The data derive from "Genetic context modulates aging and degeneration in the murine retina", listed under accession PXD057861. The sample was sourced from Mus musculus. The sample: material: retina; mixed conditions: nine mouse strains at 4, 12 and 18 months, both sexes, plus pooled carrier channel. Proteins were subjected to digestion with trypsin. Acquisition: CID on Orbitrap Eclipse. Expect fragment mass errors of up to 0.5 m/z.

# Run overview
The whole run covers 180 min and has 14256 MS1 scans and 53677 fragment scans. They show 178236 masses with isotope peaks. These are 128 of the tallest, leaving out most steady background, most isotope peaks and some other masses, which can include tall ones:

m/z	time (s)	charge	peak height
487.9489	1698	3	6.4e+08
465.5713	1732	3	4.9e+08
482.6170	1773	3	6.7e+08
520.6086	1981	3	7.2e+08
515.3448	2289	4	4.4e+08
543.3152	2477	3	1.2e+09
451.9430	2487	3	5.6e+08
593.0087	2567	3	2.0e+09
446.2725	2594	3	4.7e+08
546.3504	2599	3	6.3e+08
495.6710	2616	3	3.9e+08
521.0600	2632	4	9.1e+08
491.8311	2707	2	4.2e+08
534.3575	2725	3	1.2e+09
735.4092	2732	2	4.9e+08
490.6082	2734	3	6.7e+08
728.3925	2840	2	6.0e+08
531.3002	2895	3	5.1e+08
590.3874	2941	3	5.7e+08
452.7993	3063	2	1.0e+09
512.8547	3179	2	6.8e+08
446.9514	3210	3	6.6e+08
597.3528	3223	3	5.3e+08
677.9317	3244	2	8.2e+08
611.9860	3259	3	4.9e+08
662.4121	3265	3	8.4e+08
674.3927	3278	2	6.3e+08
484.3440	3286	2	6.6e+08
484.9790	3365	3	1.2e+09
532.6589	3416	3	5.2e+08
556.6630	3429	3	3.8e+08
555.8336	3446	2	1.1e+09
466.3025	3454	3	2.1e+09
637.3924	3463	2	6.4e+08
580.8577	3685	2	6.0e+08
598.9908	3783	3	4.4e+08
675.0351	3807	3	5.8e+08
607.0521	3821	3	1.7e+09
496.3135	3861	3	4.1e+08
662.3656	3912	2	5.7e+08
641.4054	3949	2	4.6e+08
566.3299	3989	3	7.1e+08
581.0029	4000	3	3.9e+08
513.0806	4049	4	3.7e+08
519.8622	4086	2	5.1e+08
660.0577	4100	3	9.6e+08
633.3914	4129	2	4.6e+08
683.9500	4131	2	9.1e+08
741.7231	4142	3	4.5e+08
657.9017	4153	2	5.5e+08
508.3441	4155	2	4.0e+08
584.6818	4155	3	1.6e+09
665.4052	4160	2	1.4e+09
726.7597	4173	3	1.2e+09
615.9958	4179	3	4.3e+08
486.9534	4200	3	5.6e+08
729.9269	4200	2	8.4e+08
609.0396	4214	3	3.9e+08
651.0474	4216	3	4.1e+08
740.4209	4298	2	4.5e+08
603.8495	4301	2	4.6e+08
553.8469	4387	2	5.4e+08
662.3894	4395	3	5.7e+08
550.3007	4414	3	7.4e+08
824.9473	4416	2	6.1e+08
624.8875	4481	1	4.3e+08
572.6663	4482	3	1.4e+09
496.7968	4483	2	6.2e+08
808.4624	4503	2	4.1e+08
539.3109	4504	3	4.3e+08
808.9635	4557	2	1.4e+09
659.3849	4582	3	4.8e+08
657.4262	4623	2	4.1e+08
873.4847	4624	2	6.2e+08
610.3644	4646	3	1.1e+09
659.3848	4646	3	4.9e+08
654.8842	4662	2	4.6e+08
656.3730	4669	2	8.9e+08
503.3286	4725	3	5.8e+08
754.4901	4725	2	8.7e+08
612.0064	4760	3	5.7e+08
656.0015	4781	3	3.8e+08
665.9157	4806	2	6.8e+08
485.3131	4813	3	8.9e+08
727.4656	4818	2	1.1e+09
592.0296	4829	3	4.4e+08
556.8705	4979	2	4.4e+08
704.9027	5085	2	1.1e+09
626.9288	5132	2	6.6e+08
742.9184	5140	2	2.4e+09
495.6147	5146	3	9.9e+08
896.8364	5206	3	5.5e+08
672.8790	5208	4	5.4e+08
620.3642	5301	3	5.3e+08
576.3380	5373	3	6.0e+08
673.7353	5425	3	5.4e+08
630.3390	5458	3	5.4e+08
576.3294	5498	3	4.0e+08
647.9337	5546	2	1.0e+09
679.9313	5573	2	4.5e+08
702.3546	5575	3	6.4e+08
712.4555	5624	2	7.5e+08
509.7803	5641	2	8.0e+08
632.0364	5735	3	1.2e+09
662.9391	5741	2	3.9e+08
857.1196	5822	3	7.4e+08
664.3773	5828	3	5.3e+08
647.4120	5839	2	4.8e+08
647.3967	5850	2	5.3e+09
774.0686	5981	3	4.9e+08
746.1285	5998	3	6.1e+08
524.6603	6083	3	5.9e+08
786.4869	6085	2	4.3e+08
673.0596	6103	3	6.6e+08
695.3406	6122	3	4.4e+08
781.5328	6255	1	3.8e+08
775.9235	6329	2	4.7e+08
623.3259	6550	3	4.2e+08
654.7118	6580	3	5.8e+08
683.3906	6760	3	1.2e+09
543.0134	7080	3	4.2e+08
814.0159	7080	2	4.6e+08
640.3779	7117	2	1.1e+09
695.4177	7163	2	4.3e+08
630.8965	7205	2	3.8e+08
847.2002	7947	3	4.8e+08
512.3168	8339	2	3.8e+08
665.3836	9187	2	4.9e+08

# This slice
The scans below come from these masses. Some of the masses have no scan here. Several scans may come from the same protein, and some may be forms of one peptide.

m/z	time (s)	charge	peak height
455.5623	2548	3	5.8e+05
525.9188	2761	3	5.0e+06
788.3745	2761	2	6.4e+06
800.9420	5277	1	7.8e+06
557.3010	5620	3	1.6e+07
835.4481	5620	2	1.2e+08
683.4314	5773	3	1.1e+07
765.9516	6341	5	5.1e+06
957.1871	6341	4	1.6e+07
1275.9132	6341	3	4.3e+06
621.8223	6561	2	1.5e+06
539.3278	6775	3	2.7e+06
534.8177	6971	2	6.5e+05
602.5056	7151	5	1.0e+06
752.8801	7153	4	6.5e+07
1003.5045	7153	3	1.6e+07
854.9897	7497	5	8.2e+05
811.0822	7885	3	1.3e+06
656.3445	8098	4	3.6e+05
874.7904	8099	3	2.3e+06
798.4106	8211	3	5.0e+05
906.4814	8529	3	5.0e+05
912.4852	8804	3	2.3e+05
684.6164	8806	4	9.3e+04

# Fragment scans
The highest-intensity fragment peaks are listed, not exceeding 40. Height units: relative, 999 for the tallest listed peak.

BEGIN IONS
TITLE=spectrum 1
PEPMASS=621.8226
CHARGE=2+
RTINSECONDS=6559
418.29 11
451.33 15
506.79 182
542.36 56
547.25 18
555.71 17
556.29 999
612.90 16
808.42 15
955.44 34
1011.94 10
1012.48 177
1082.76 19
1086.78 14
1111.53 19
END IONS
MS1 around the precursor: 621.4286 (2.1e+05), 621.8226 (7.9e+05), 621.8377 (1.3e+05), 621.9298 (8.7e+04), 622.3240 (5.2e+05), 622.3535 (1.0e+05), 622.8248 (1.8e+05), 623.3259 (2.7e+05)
Peptide: (tmtpro)-VC(cam)EDFGVI
Confidence: 0.90
Fragment ions:
b4: 808.42
b5: 955.44
b6: 1012.48
b7: 1111.53

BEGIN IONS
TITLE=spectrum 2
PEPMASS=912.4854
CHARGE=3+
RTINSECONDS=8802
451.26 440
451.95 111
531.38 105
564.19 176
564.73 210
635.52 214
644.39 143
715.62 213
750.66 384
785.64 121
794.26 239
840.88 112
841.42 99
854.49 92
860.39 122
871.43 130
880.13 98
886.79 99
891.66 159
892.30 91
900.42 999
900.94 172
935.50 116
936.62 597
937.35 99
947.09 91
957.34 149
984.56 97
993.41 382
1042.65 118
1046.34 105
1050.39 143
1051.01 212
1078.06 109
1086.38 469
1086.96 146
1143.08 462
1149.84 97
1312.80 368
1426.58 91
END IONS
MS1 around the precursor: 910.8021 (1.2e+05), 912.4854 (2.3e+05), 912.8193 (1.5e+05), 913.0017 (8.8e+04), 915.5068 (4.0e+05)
Peptide: (tmtpro)-LLLAGYDDFNC(cam)NVWDALK(tmtpro)
Confidence: 0.99
Fragment ions:
y1: 451.26
b2: 531.38
y3: 635.52
b3: 644.39
b4: 715.62
y4: 750.66
b11 2+: 794.26
b13-H2O 2+: 891.66
b13 2+: 900.42
b6: 935.50
y5: 936.62
b14-H2O 2+: 984.56
b14 2+: 993.41
b15 2+: 1051.01
b16 2+: 1086.38
b17 2+: 1143.08
y7: 1149.84
b9: 1312.80

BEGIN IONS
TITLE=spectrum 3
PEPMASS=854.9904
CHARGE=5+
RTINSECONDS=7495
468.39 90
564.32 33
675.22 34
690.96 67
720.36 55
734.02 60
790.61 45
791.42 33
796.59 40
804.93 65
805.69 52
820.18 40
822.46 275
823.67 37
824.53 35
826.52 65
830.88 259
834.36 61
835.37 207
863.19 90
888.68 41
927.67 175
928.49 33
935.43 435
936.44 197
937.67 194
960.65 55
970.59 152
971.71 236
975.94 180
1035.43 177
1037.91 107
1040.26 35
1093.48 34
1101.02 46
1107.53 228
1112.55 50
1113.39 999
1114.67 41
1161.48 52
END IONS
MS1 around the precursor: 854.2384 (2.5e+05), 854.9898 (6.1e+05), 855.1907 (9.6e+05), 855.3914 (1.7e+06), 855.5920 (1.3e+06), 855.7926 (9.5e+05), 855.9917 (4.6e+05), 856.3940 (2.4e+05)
Peptide: (tmtpro)-C(cam)VEELPEWNFDGSSTFQSEGSNSDMYLHPVAMFR
Confidence: 0.90
Fragment ions:
b5 2+: 468.39
b2: 564.32
y6: 720.36
b4: 822.46
y14 2+: 834.36
y15 2+: 863.19
y16 2+: 927.67
b5: 935.43
b5 M+1: 936.44
y8: 970.59
y18 2+: 1035.43
b7: 1161.48

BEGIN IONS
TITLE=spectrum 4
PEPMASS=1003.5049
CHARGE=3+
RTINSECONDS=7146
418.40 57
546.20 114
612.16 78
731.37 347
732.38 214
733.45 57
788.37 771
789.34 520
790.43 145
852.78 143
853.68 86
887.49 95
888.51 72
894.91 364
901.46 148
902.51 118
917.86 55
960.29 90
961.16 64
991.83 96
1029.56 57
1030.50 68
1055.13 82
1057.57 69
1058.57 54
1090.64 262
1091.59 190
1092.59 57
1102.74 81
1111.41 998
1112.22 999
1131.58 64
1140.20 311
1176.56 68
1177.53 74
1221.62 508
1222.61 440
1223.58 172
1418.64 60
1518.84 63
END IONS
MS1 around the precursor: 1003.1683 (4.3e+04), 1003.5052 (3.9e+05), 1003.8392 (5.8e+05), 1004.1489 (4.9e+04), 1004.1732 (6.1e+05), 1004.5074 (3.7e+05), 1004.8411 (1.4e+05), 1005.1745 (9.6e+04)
Peptide: (tmtpro)-ITGTNAEVMPAQWEFQIGPC(cam)EGIR
Confidence: 0.90
Fragment ions:
b1: 418.40
y6: 731.37
y6 M+1: 732.38
y7: 788.37
b13 2+: 852.78
y15 2+: 894.91
y8: 901.46
y16 2+: 960.29
y9: 1029.56
b8: 1090.64
b8 M+1: 1091.59
b17 2+: 1111.41
y10: 1176.56
b9: 1221.62
b9 M+1: 1222.61

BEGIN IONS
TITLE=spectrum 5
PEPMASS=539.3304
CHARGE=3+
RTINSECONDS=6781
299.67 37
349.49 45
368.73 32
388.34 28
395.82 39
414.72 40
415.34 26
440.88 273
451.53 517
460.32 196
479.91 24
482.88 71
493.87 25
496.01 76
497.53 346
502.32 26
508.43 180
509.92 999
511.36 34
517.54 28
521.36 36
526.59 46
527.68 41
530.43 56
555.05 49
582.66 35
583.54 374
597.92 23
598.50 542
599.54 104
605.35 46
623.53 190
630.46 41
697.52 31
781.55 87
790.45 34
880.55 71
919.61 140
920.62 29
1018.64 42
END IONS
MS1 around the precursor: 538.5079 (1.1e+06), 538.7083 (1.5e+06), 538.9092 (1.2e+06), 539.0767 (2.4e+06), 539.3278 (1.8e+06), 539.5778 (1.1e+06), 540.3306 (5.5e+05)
Peptide: (tmtpro)-LVLC(cam)EVFK(tmtpro)
Confidence: 0.99
Fragment ions:
y3 2+: 349.49
b4 2+: 395.82
y1 or b5-H2O 2+: 451.53
b5 2+: 460.32
y5 2+: 493.87
b6 2+: 509.92
b2: 517.54
b7 2+: 583.54
y2: 598.50
y2 M+1: 599.54
b3: 630.46
y3: 697.52
b4: 790.45
b5: 919.61
b5 M+1: 920.62
b6: 1018.64

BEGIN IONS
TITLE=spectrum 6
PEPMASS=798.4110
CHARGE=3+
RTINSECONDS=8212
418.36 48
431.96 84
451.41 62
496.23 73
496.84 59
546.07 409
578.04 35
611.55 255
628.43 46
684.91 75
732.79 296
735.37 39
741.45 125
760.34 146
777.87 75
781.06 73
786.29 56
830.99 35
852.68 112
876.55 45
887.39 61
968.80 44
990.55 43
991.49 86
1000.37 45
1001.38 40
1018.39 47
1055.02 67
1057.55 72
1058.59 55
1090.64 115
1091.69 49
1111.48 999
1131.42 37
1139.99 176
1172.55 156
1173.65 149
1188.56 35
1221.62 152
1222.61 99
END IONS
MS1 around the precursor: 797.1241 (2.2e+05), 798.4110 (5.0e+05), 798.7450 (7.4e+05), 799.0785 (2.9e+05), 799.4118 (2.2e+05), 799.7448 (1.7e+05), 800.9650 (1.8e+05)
Compared with scan 4, this peptide measures about 615.28 Da lighter. Recurring here: scan 4's b1, b8, b9, b13 2+ and b17 2+.
Peptide: (tmtpro)-ITGTNAEVMPAQWEFQIGP
Confidence: 0.90
Fragment ions:
b1: 418.36
b6 2+: 431.96
b8 2+: 546.07
b9 2+: 611.55
b13 2+: 852.68
y7: 876.55
b15 2+: 990.55
b7: 991.49
y9-H2O: 1057.55
y9-H2O M+1: 1058.59
b8: 1090.64
b8 M+1: 1091.69
b17 2+: 1111.48
b18 2+: 1139.99
y10: 1172.55
b9: 1221.62
b9 M+1: 1222.61

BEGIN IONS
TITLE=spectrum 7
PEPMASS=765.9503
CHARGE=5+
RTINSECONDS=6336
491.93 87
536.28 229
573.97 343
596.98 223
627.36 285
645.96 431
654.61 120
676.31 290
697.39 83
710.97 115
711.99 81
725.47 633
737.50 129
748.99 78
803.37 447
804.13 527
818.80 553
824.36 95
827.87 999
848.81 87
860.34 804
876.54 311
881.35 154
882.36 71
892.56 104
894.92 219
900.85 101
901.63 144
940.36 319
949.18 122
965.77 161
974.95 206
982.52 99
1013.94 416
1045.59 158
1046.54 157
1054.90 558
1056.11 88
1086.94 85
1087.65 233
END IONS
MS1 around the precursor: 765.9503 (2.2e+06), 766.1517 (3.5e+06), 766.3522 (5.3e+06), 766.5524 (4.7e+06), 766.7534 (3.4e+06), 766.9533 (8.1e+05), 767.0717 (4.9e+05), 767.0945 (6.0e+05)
Peptide: (tmtpro)-QTFTGHESDINAIC(cam)FFPNGNAFATGSDDATC(cam)R
Confidence: 0.90
Fragment ions:
y9 2+: 491.93
b8 2+: 596.98
b9 2+: 654.61
b10 2+: 710.97
y6: 737.50
b12 2+: 803.37
y7: 824.36
b13 2+: 860.34
y8: 881.35
y8 M+1: 882.36
y17 2+: 900.85
b14 2+: 940.36
y9: 982.52
b15 2+: 1013.94
y19-H2O 2+: 1045.59
y19 2+: 1054.90
b16 2+: 1086.94

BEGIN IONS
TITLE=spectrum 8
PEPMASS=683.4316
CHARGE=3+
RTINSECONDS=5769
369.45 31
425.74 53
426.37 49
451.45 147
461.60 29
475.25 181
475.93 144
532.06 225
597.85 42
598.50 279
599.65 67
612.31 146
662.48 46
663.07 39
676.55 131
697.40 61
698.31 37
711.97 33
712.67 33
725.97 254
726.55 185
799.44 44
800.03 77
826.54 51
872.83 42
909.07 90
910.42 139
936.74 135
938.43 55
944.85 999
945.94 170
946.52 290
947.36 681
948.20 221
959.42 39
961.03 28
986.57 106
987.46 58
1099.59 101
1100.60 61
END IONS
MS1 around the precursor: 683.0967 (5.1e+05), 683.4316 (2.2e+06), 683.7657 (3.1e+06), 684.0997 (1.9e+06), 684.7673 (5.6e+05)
Compared with scan 5, the neutral mass is about 432.30 Da heavier. The peaks in common include scan 5's y2 and y3. Moved by the same mass, divided by the ion's charge: scan 5's b4 2+ to 612.31 (b5 2+ here), b5 2+ to 676.55 (b6 2+ here), b6 2+ to 725.97 (b7 2+ here), b7 2+ to 799.44 (b8 2+ here).
Peptide: (tmtpro)-K(tmtpro)LVLC(cam)EVFK(tmtpro)
Confidence: 0.99
Fragment ions:
b1 2+: 369.45
y1: 451.45
b3 2+: 475.25
b4 2+: 532.06
y2: 598.50
y2 M+1: 599.65
b5 2+: 612.31
b6 2+: 676.55
y3: 697.40
b7 2+: 725.97
b8 2+: 799.44
y4: 826.54
y5: 986.57
y5 M+1: 987.46
y6: 1099.59
y6 M+1: 1100.60

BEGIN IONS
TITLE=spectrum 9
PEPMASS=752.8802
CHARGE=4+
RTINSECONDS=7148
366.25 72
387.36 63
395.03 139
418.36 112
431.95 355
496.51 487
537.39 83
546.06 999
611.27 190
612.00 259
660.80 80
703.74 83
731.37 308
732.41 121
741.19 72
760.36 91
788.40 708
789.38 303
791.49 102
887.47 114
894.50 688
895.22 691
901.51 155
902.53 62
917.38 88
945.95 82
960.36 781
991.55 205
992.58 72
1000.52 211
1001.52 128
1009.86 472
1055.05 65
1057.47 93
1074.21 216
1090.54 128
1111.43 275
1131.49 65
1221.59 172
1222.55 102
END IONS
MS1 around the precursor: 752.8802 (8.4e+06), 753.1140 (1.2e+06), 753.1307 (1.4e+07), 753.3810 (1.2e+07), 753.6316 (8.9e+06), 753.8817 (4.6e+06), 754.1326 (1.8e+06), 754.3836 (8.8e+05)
The same neutral mass as scan 4, at another charge and at about the same time. The peaks in common include that scan's b8, b9, b17 2+, y6, y7, y8, y15 2+ and y16 2+.
Peptide: (tmtpro)-ITGTNAEVMPAQWEFQIGPC(cam)EGIR
Confidence: 0.90
Fragment ions:
y6 2+: 366.25
b1: 418.36
b6 2+: 431.95
b7 2+: 496.51
b8 2+: 546.06
y6: 731.37
y6 M+1: 732.41
y7: 788.40
y7 M+1: 789.38
b5: 791.49
y15 2+: 894.50
y8: 901.51
y8 M+1: 902.53
b14 2+: 917.38
y16 2+: 960.36
b7: 991.55
b7 M+1: 992.58
y17-H2O 2+: 1000.52
y17 2+: 1009.86
y18 2+: 1074.21
b8: 1090.54
b17 2+: 1111.43
b9: 1221.59
b9 M+1: 1222.55

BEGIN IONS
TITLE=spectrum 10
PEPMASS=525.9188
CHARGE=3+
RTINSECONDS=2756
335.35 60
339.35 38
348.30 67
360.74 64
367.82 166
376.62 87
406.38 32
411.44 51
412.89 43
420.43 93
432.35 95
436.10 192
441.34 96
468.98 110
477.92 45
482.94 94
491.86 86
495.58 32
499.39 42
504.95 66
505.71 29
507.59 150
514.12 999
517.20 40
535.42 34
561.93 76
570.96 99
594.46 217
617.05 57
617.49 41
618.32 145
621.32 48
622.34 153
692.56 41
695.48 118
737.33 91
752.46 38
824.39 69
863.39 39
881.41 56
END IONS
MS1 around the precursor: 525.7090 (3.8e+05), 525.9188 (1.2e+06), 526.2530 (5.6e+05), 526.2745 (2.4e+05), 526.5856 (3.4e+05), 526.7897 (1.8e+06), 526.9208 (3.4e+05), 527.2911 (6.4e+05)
Relative to scan 7, this peptide measures about 2249.98 Da lighter. Shared peaks include that scan's y6, y7, y8 and y9 2+.
Peptide: (tmtpro)-AFATGSDDATC(cam)R
Confidence: 0.99
Fragment ions:
y2: 335.35
y7 2+: 412.89
b6 2+: 420.43
y8-H2O 2+: 432.35
y8 2+: 441.34
b7-H2O 2+: 468.98
b7 2+: 477.92
y9-H2O 2+: 482.94
y9 2+: 491.86
b8 2+: 535.42
b9-H2O 2+: 561.93
b9 2+: 570.96
b3: 594.46
y5: 622.34
b4: 695.48
y6: 737.33
b5: 752.46
y7: 824.39
y8-H2O: 863.39
y8: 881.41

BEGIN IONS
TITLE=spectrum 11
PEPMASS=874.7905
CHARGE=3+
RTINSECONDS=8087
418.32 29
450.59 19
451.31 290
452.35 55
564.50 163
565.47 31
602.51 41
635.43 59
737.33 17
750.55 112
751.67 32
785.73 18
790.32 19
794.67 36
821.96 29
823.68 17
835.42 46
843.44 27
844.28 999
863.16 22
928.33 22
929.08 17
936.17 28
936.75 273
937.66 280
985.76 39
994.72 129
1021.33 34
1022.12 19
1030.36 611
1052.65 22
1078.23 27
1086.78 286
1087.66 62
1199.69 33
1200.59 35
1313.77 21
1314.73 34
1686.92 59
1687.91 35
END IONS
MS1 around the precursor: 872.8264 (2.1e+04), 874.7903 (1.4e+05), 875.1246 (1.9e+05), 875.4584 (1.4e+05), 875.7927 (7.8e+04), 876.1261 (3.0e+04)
Against scan 2, this peptide measures about 113.08 Da lighter. Recurring here: scan 2's y1, y3, y4 and y5. Shifted by that mass, divided by the ion's charge: scan 2's b2 to 418.32 (b1 here), b4 to 602.51 (b3 here), b9 to 1199.69 (b8 here), b13 2+ to 844.28 (b12 2+ here), b15 2+ to 994.72 (b14 2+ here).
Peptide: (tmtpro)-LLAGYDDFNC(cam)NVWDALK(tmtpro)
Confidence: 0.99
Fragment ions:
b1: 418.32
y1: 451.31
y1 M+1: 452.35
y2: 564.50
y2 M+1: 565.47
b3: 602.51
y3: 635.43
y4: 750.55
y4 M+1: 751.67
y11 2+: 843.44
b12 2+: 844.28
y5: 936.75
b6: 937.66
b14-H2O 2+: 985.76
b14 2+: 994.72
b15 2+: 1030.36
b7: 1052.65
b16 2+: 1086.78
b8: 1199.69
b9: 1313.77
b12: 1686.92
b12 M+1: 1687.91

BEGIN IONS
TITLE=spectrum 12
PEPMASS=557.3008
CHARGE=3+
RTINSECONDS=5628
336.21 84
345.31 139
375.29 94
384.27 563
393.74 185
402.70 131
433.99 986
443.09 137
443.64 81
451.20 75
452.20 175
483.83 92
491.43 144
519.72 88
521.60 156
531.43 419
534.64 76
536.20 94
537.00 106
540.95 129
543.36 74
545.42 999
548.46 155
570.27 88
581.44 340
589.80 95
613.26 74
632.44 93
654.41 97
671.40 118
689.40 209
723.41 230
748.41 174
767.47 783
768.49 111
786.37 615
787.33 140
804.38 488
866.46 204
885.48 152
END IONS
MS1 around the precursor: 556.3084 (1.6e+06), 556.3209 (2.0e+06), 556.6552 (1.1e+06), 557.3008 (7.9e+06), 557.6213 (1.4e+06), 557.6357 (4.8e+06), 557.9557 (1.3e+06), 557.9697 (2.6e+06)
Peptide: (tmtpro)-YIWVDGTGEGLR
Confidence: 0.99
Fragment ions:
y3 or y7 2+: 345.31
b3 2+: 384.27
y8 2+: 402.70
b4 2+: 433.99
y9 2+: 452.20
b6 2+: 519.72
y5: 531.43
y10 2+: 545.42
b7 2+: 570.27
b2: 581.44
b8-H2O 2+: 589.80
y6: 632.44
b9-H2O 2+: 654.41
y7-H2O: 671.40
y7: 689.40
b11 2+: 748.41
b3: 767.47
b3 M+1: 768.49
y8: 804.38
b4: 866.46
y9-H2O: 885.48

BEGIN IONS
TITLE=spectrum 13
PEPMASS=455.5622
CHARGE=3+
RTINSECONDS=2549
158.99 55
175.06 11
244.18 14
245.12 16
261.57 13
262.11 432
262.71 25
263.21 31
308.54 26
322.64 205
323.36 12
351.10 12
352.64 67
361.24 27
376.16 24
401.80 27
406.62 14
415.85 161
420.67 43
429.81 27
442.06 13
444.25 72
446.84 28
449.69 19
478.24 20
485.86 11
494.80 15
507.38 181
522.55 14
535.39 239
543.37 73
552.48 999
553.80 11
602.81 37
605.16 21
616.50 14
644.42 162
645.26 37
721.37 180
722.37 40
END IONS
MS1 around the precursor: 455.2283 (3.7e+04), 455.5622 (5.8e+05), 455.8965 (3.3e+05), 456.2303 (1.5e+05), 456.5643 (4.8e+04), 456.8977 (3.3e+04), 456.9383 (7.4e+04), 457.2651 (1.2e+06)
Peptide: (tmtpro)-AMHWGTDSR
Confidence: 0.99
Fragment ions:
W immonium: 158.99
y2: 262.11
b3 2+: 322.64
y6 2+: 361.24
b1: 376.16
b4 2+: 415.85
y7 2+: 429.81
b5 2+: 444.25
b2: 507.38
y5: 535.39
b7-H2O 2+: 543.37
b7 2+: 552.48
b3: 644.42
b3 M+1: 645.26
y6: 721.37
y6 M+1: 722.37

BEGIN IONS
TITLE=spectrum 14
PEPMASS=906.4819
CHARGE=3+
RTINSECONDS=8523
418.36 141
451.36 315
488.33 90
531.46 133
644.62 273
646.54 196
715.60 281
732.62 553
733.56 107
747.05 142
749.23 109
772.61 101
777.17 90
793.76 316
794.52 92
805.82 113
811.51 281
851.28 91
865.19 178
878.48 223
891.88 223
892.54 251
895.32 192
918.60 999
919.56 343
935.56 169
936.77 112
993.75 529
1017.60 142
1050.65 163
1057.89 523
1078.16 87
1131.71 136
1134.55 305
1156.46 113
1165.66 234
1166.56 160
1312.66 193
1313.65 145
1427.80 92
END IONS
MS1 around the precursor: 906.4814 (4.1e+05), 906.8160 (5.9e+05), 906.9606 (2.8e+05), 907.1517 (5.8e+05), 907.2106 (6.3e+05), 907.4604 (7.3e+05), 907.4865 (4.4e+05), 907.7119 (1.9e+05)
Relative to scan 2, this peptide measures about 18.01 Da lighter. Recurring here: scan 2's b2, b3, b4, b6, b9, b11 2+, b14 2+ and y1. Moved by the same mass, divided by the ion's charge: that scan's b17 2+ to 1134.55, y4 to 732.62, y5 to 918.60, y7 to 1131.71.
Peptide: (tmtpro)-LLLAGYDDFNC(cam)NVWD(-h2o)ALK(tmtpro)
Confidence: 0.85
Fragment ions:
b1: 418.36
y1: 451.36
b2: 531.46
b3: 644.62
y8 2+: 646.54
b4: 715.60
y4: 732.62
y4 M+1: 733.56
b5: 772.61
y10 2+: 777.17
b11 2+: 793.76
b12 2+: 851.28
y5: 918.60
y5 M+1: 919.56
b6: 935.56
b14 2+: 993.75
y6: 1017.60
b7: 1050.65
y7: 1131.71
b17 2+: 1134.55
b8: 1165.66
b8 M+1: 1166.56
b9: 1312.66
b9 M+1: 1313.65

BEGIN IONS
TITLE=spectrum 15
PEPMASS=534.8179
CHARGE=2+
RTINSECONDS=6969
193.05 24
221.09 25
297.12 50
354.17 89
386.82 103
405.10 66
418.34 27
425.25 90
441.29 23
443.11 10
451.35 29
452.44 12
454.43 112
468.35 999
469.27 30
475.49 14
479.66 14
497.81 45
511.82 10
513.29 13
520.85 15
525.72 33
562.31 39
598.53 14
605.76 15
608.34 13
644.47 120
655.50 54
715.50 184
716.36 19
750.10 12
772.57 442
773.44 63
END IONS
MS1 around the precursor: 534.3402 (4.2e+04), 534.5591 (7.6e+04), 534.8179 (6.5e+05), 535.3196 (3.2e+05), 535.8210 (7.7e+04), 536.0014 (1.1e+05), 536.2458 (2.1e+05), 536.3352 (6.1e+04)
Compared with scan 14, the neutral mass is about 1648.80 Da lighter. Recurring here: that scan's b1, b3, b4 and b5.
Peptide: (tmtpro)-LLLAGYD
Confidence: 0.90
Fragment ions:
y2: 297.12
y3: 354.17
b1: 418.34
y4: 425.25
b3: 644.47
b4: 715.50
b4 M+1: 716.36
b5: 772.57
b5 M+1: 773.44

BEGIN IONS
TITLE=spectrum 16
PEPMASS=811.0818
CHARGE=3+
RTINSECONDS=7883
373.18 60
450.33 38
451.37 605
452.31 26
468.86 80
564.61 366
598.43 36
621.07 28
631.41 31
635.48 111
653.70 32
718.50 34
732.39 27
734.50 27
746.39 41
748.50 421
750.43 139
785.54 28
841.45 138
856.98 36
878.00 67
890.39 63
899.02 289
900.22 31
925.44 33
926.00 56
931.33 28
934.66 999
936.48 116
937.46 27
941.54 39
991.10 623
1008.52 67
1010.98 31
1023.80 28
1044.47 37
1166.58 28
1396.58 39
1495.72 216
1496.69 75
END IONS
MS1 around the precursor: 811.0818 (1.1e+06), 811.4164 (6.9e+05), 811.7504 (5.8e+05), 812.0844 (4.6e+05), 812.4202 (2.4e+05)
Relative to scan 2, the neutral mass is about 304.21 Da lighter. Shared peaks include that scan's y1, y3, y4 and y5. Moved by the same mass, divided by the ion's charge: that scan's b6 to 631.41, b9 to 1008.52, b13 2+ to 748.50, b14 2+ to 841.45, b15 2+ to 899.02.
Peptide: LLLAGYDDFNC(cam)NVWDALK(tmtpro)
Confidence: 0.99
Fragment ions:
b5-H2O: 450.33
y1: 451.37
y1 M+1: 452.31
y5 2+: 468.86
y2: 564.61
b6: 631.41
y3: 635.48
a7: 718.50
y4-H2O: 732.39
b7: 746.39
b13 2+: 748.50
y4: 750.43
b14 2+: 841.45
b15 2+: 899.02
b16-H2O 2+: 925.44
b16 2+: 934.66
y5: 936.48
y5 M+1: 937.46
b17 2+: 991.10
b9: 1008.52
y14 2+: 1010.98
b12: 1396.58
b13: 1495.72
b13 M+1: 1496.69

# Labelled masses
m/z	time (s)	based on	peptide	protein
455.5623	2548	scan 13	(tmtpro)-AMHWGTDSR	Gnb1 (or a close relative)
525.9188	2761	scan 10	(tmtpro)-AFATGSDDATC(cam)R	Gnb1 (or a close relative)
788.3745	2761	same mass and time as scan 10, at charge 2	(tmtpro)-AFATGSDDATC(cam)R	Gnb1 (or a close relative)
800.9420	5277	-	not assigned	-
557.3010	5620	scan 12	(tmtpro)-YIWVDGTGEGLR	Glul
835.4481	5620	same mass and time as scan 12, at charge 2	(tmtpro)-YIWVDGTGEGLR	Glul
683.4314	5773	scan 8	(tmtpro)-K(tmtpro)LVLC(cam)EVFK(tmtpro)	Glul
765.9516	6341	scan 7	(tmtpro)-QTFTGHESDINAIC(cam)FFPNGNAFATGSDDATC(cam)R	Gnb1
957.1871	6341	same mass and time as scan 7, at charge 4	(tmtpro)-QTFTGHESDINAIC(cam)FFPNGNAFATGSDDATC(cam)R	Gnb1
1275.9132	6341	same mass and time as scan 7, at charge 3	(tmtpro)-QTFTGHESDINAIC(cam)FFPNGNAFATGSDDATC(cam)R	Gnb1
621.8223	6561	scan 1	(tmtpro)-VC(cam)EDFGVI	Glul
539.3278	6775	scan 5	(tmtpro)-LVLC(cam)EVFK(tmtpro)	Glul
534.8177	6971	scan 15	(tmtpro)-LLLAGYD	Gnb1 (or a close relative)
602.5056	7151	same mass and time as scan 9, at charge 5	(tmtpro)-ITGTNAEVMPAQWEFQIGPC(cam)EGIR	Glul
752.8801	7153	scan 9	(tmtpro)-ITGTNAEVMPAQWEFQIGPC(cam)EGIR	Glul
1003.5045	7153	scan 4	(tmtpro)-ITGTNAEVMPAQWEFQIGPC(cam)EGIR	Glul
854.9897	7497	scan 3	(tmtpro)-C(cam)VEELPEWNFDGSSTFQSEGSNSDMYLHPVAMFR	Glul
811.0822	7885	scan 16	LLLAGYDDFNC(cam)NVWDALK(tmtpro)	Gnb1
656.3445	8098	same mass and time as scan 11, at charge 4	(tmtpro)-LLAGYDDFNC(cam)NVWDALK(tmtpro)	Gnb1
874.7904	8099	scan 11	(tmtpro)-LLAGYDDFNC(cam)NVWDALK(tmtpro)	Gnb1
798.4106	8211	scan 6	(tmtpro)-ITGTNAEVMPAQWEFQIGP	Glul
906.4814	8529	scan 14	(tmtpro)-LLLAGYDDFNC(cam)NVWD(-h2o)ALK(tmtpro)	Gnb1
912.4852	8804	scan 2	(tmtpro)-LLLAGYDDFNC(cam)NVWDALK(tmtpro)	Gnb1
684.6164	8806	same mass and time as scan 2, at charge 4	(tmtpro)-LLLAGYDDFNC(cam)NVWDALK(tmtpro)	Gnb1

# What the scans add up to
- Scans 1, 3, 4, 5, 6, 8, 9 and 12: 7 peptides of Glutamine synthetase (Glul, P15105). These scans cover residues 30-41, 53-86, 95-103, 190-213 and 228-235 of its 373 residues.
- Scans 2, 7, 10, 11, 13, 14, 15 and 16: 6 peptides of Guanine nucleotide-binding protein G(I)/G(S)/G(T) subunit beta-1 (Gnb1, P62874). These scans cover residues 60-68, 220-251 and 284-301 of its 340 residues. 3 of the peptides could also come from a close relative.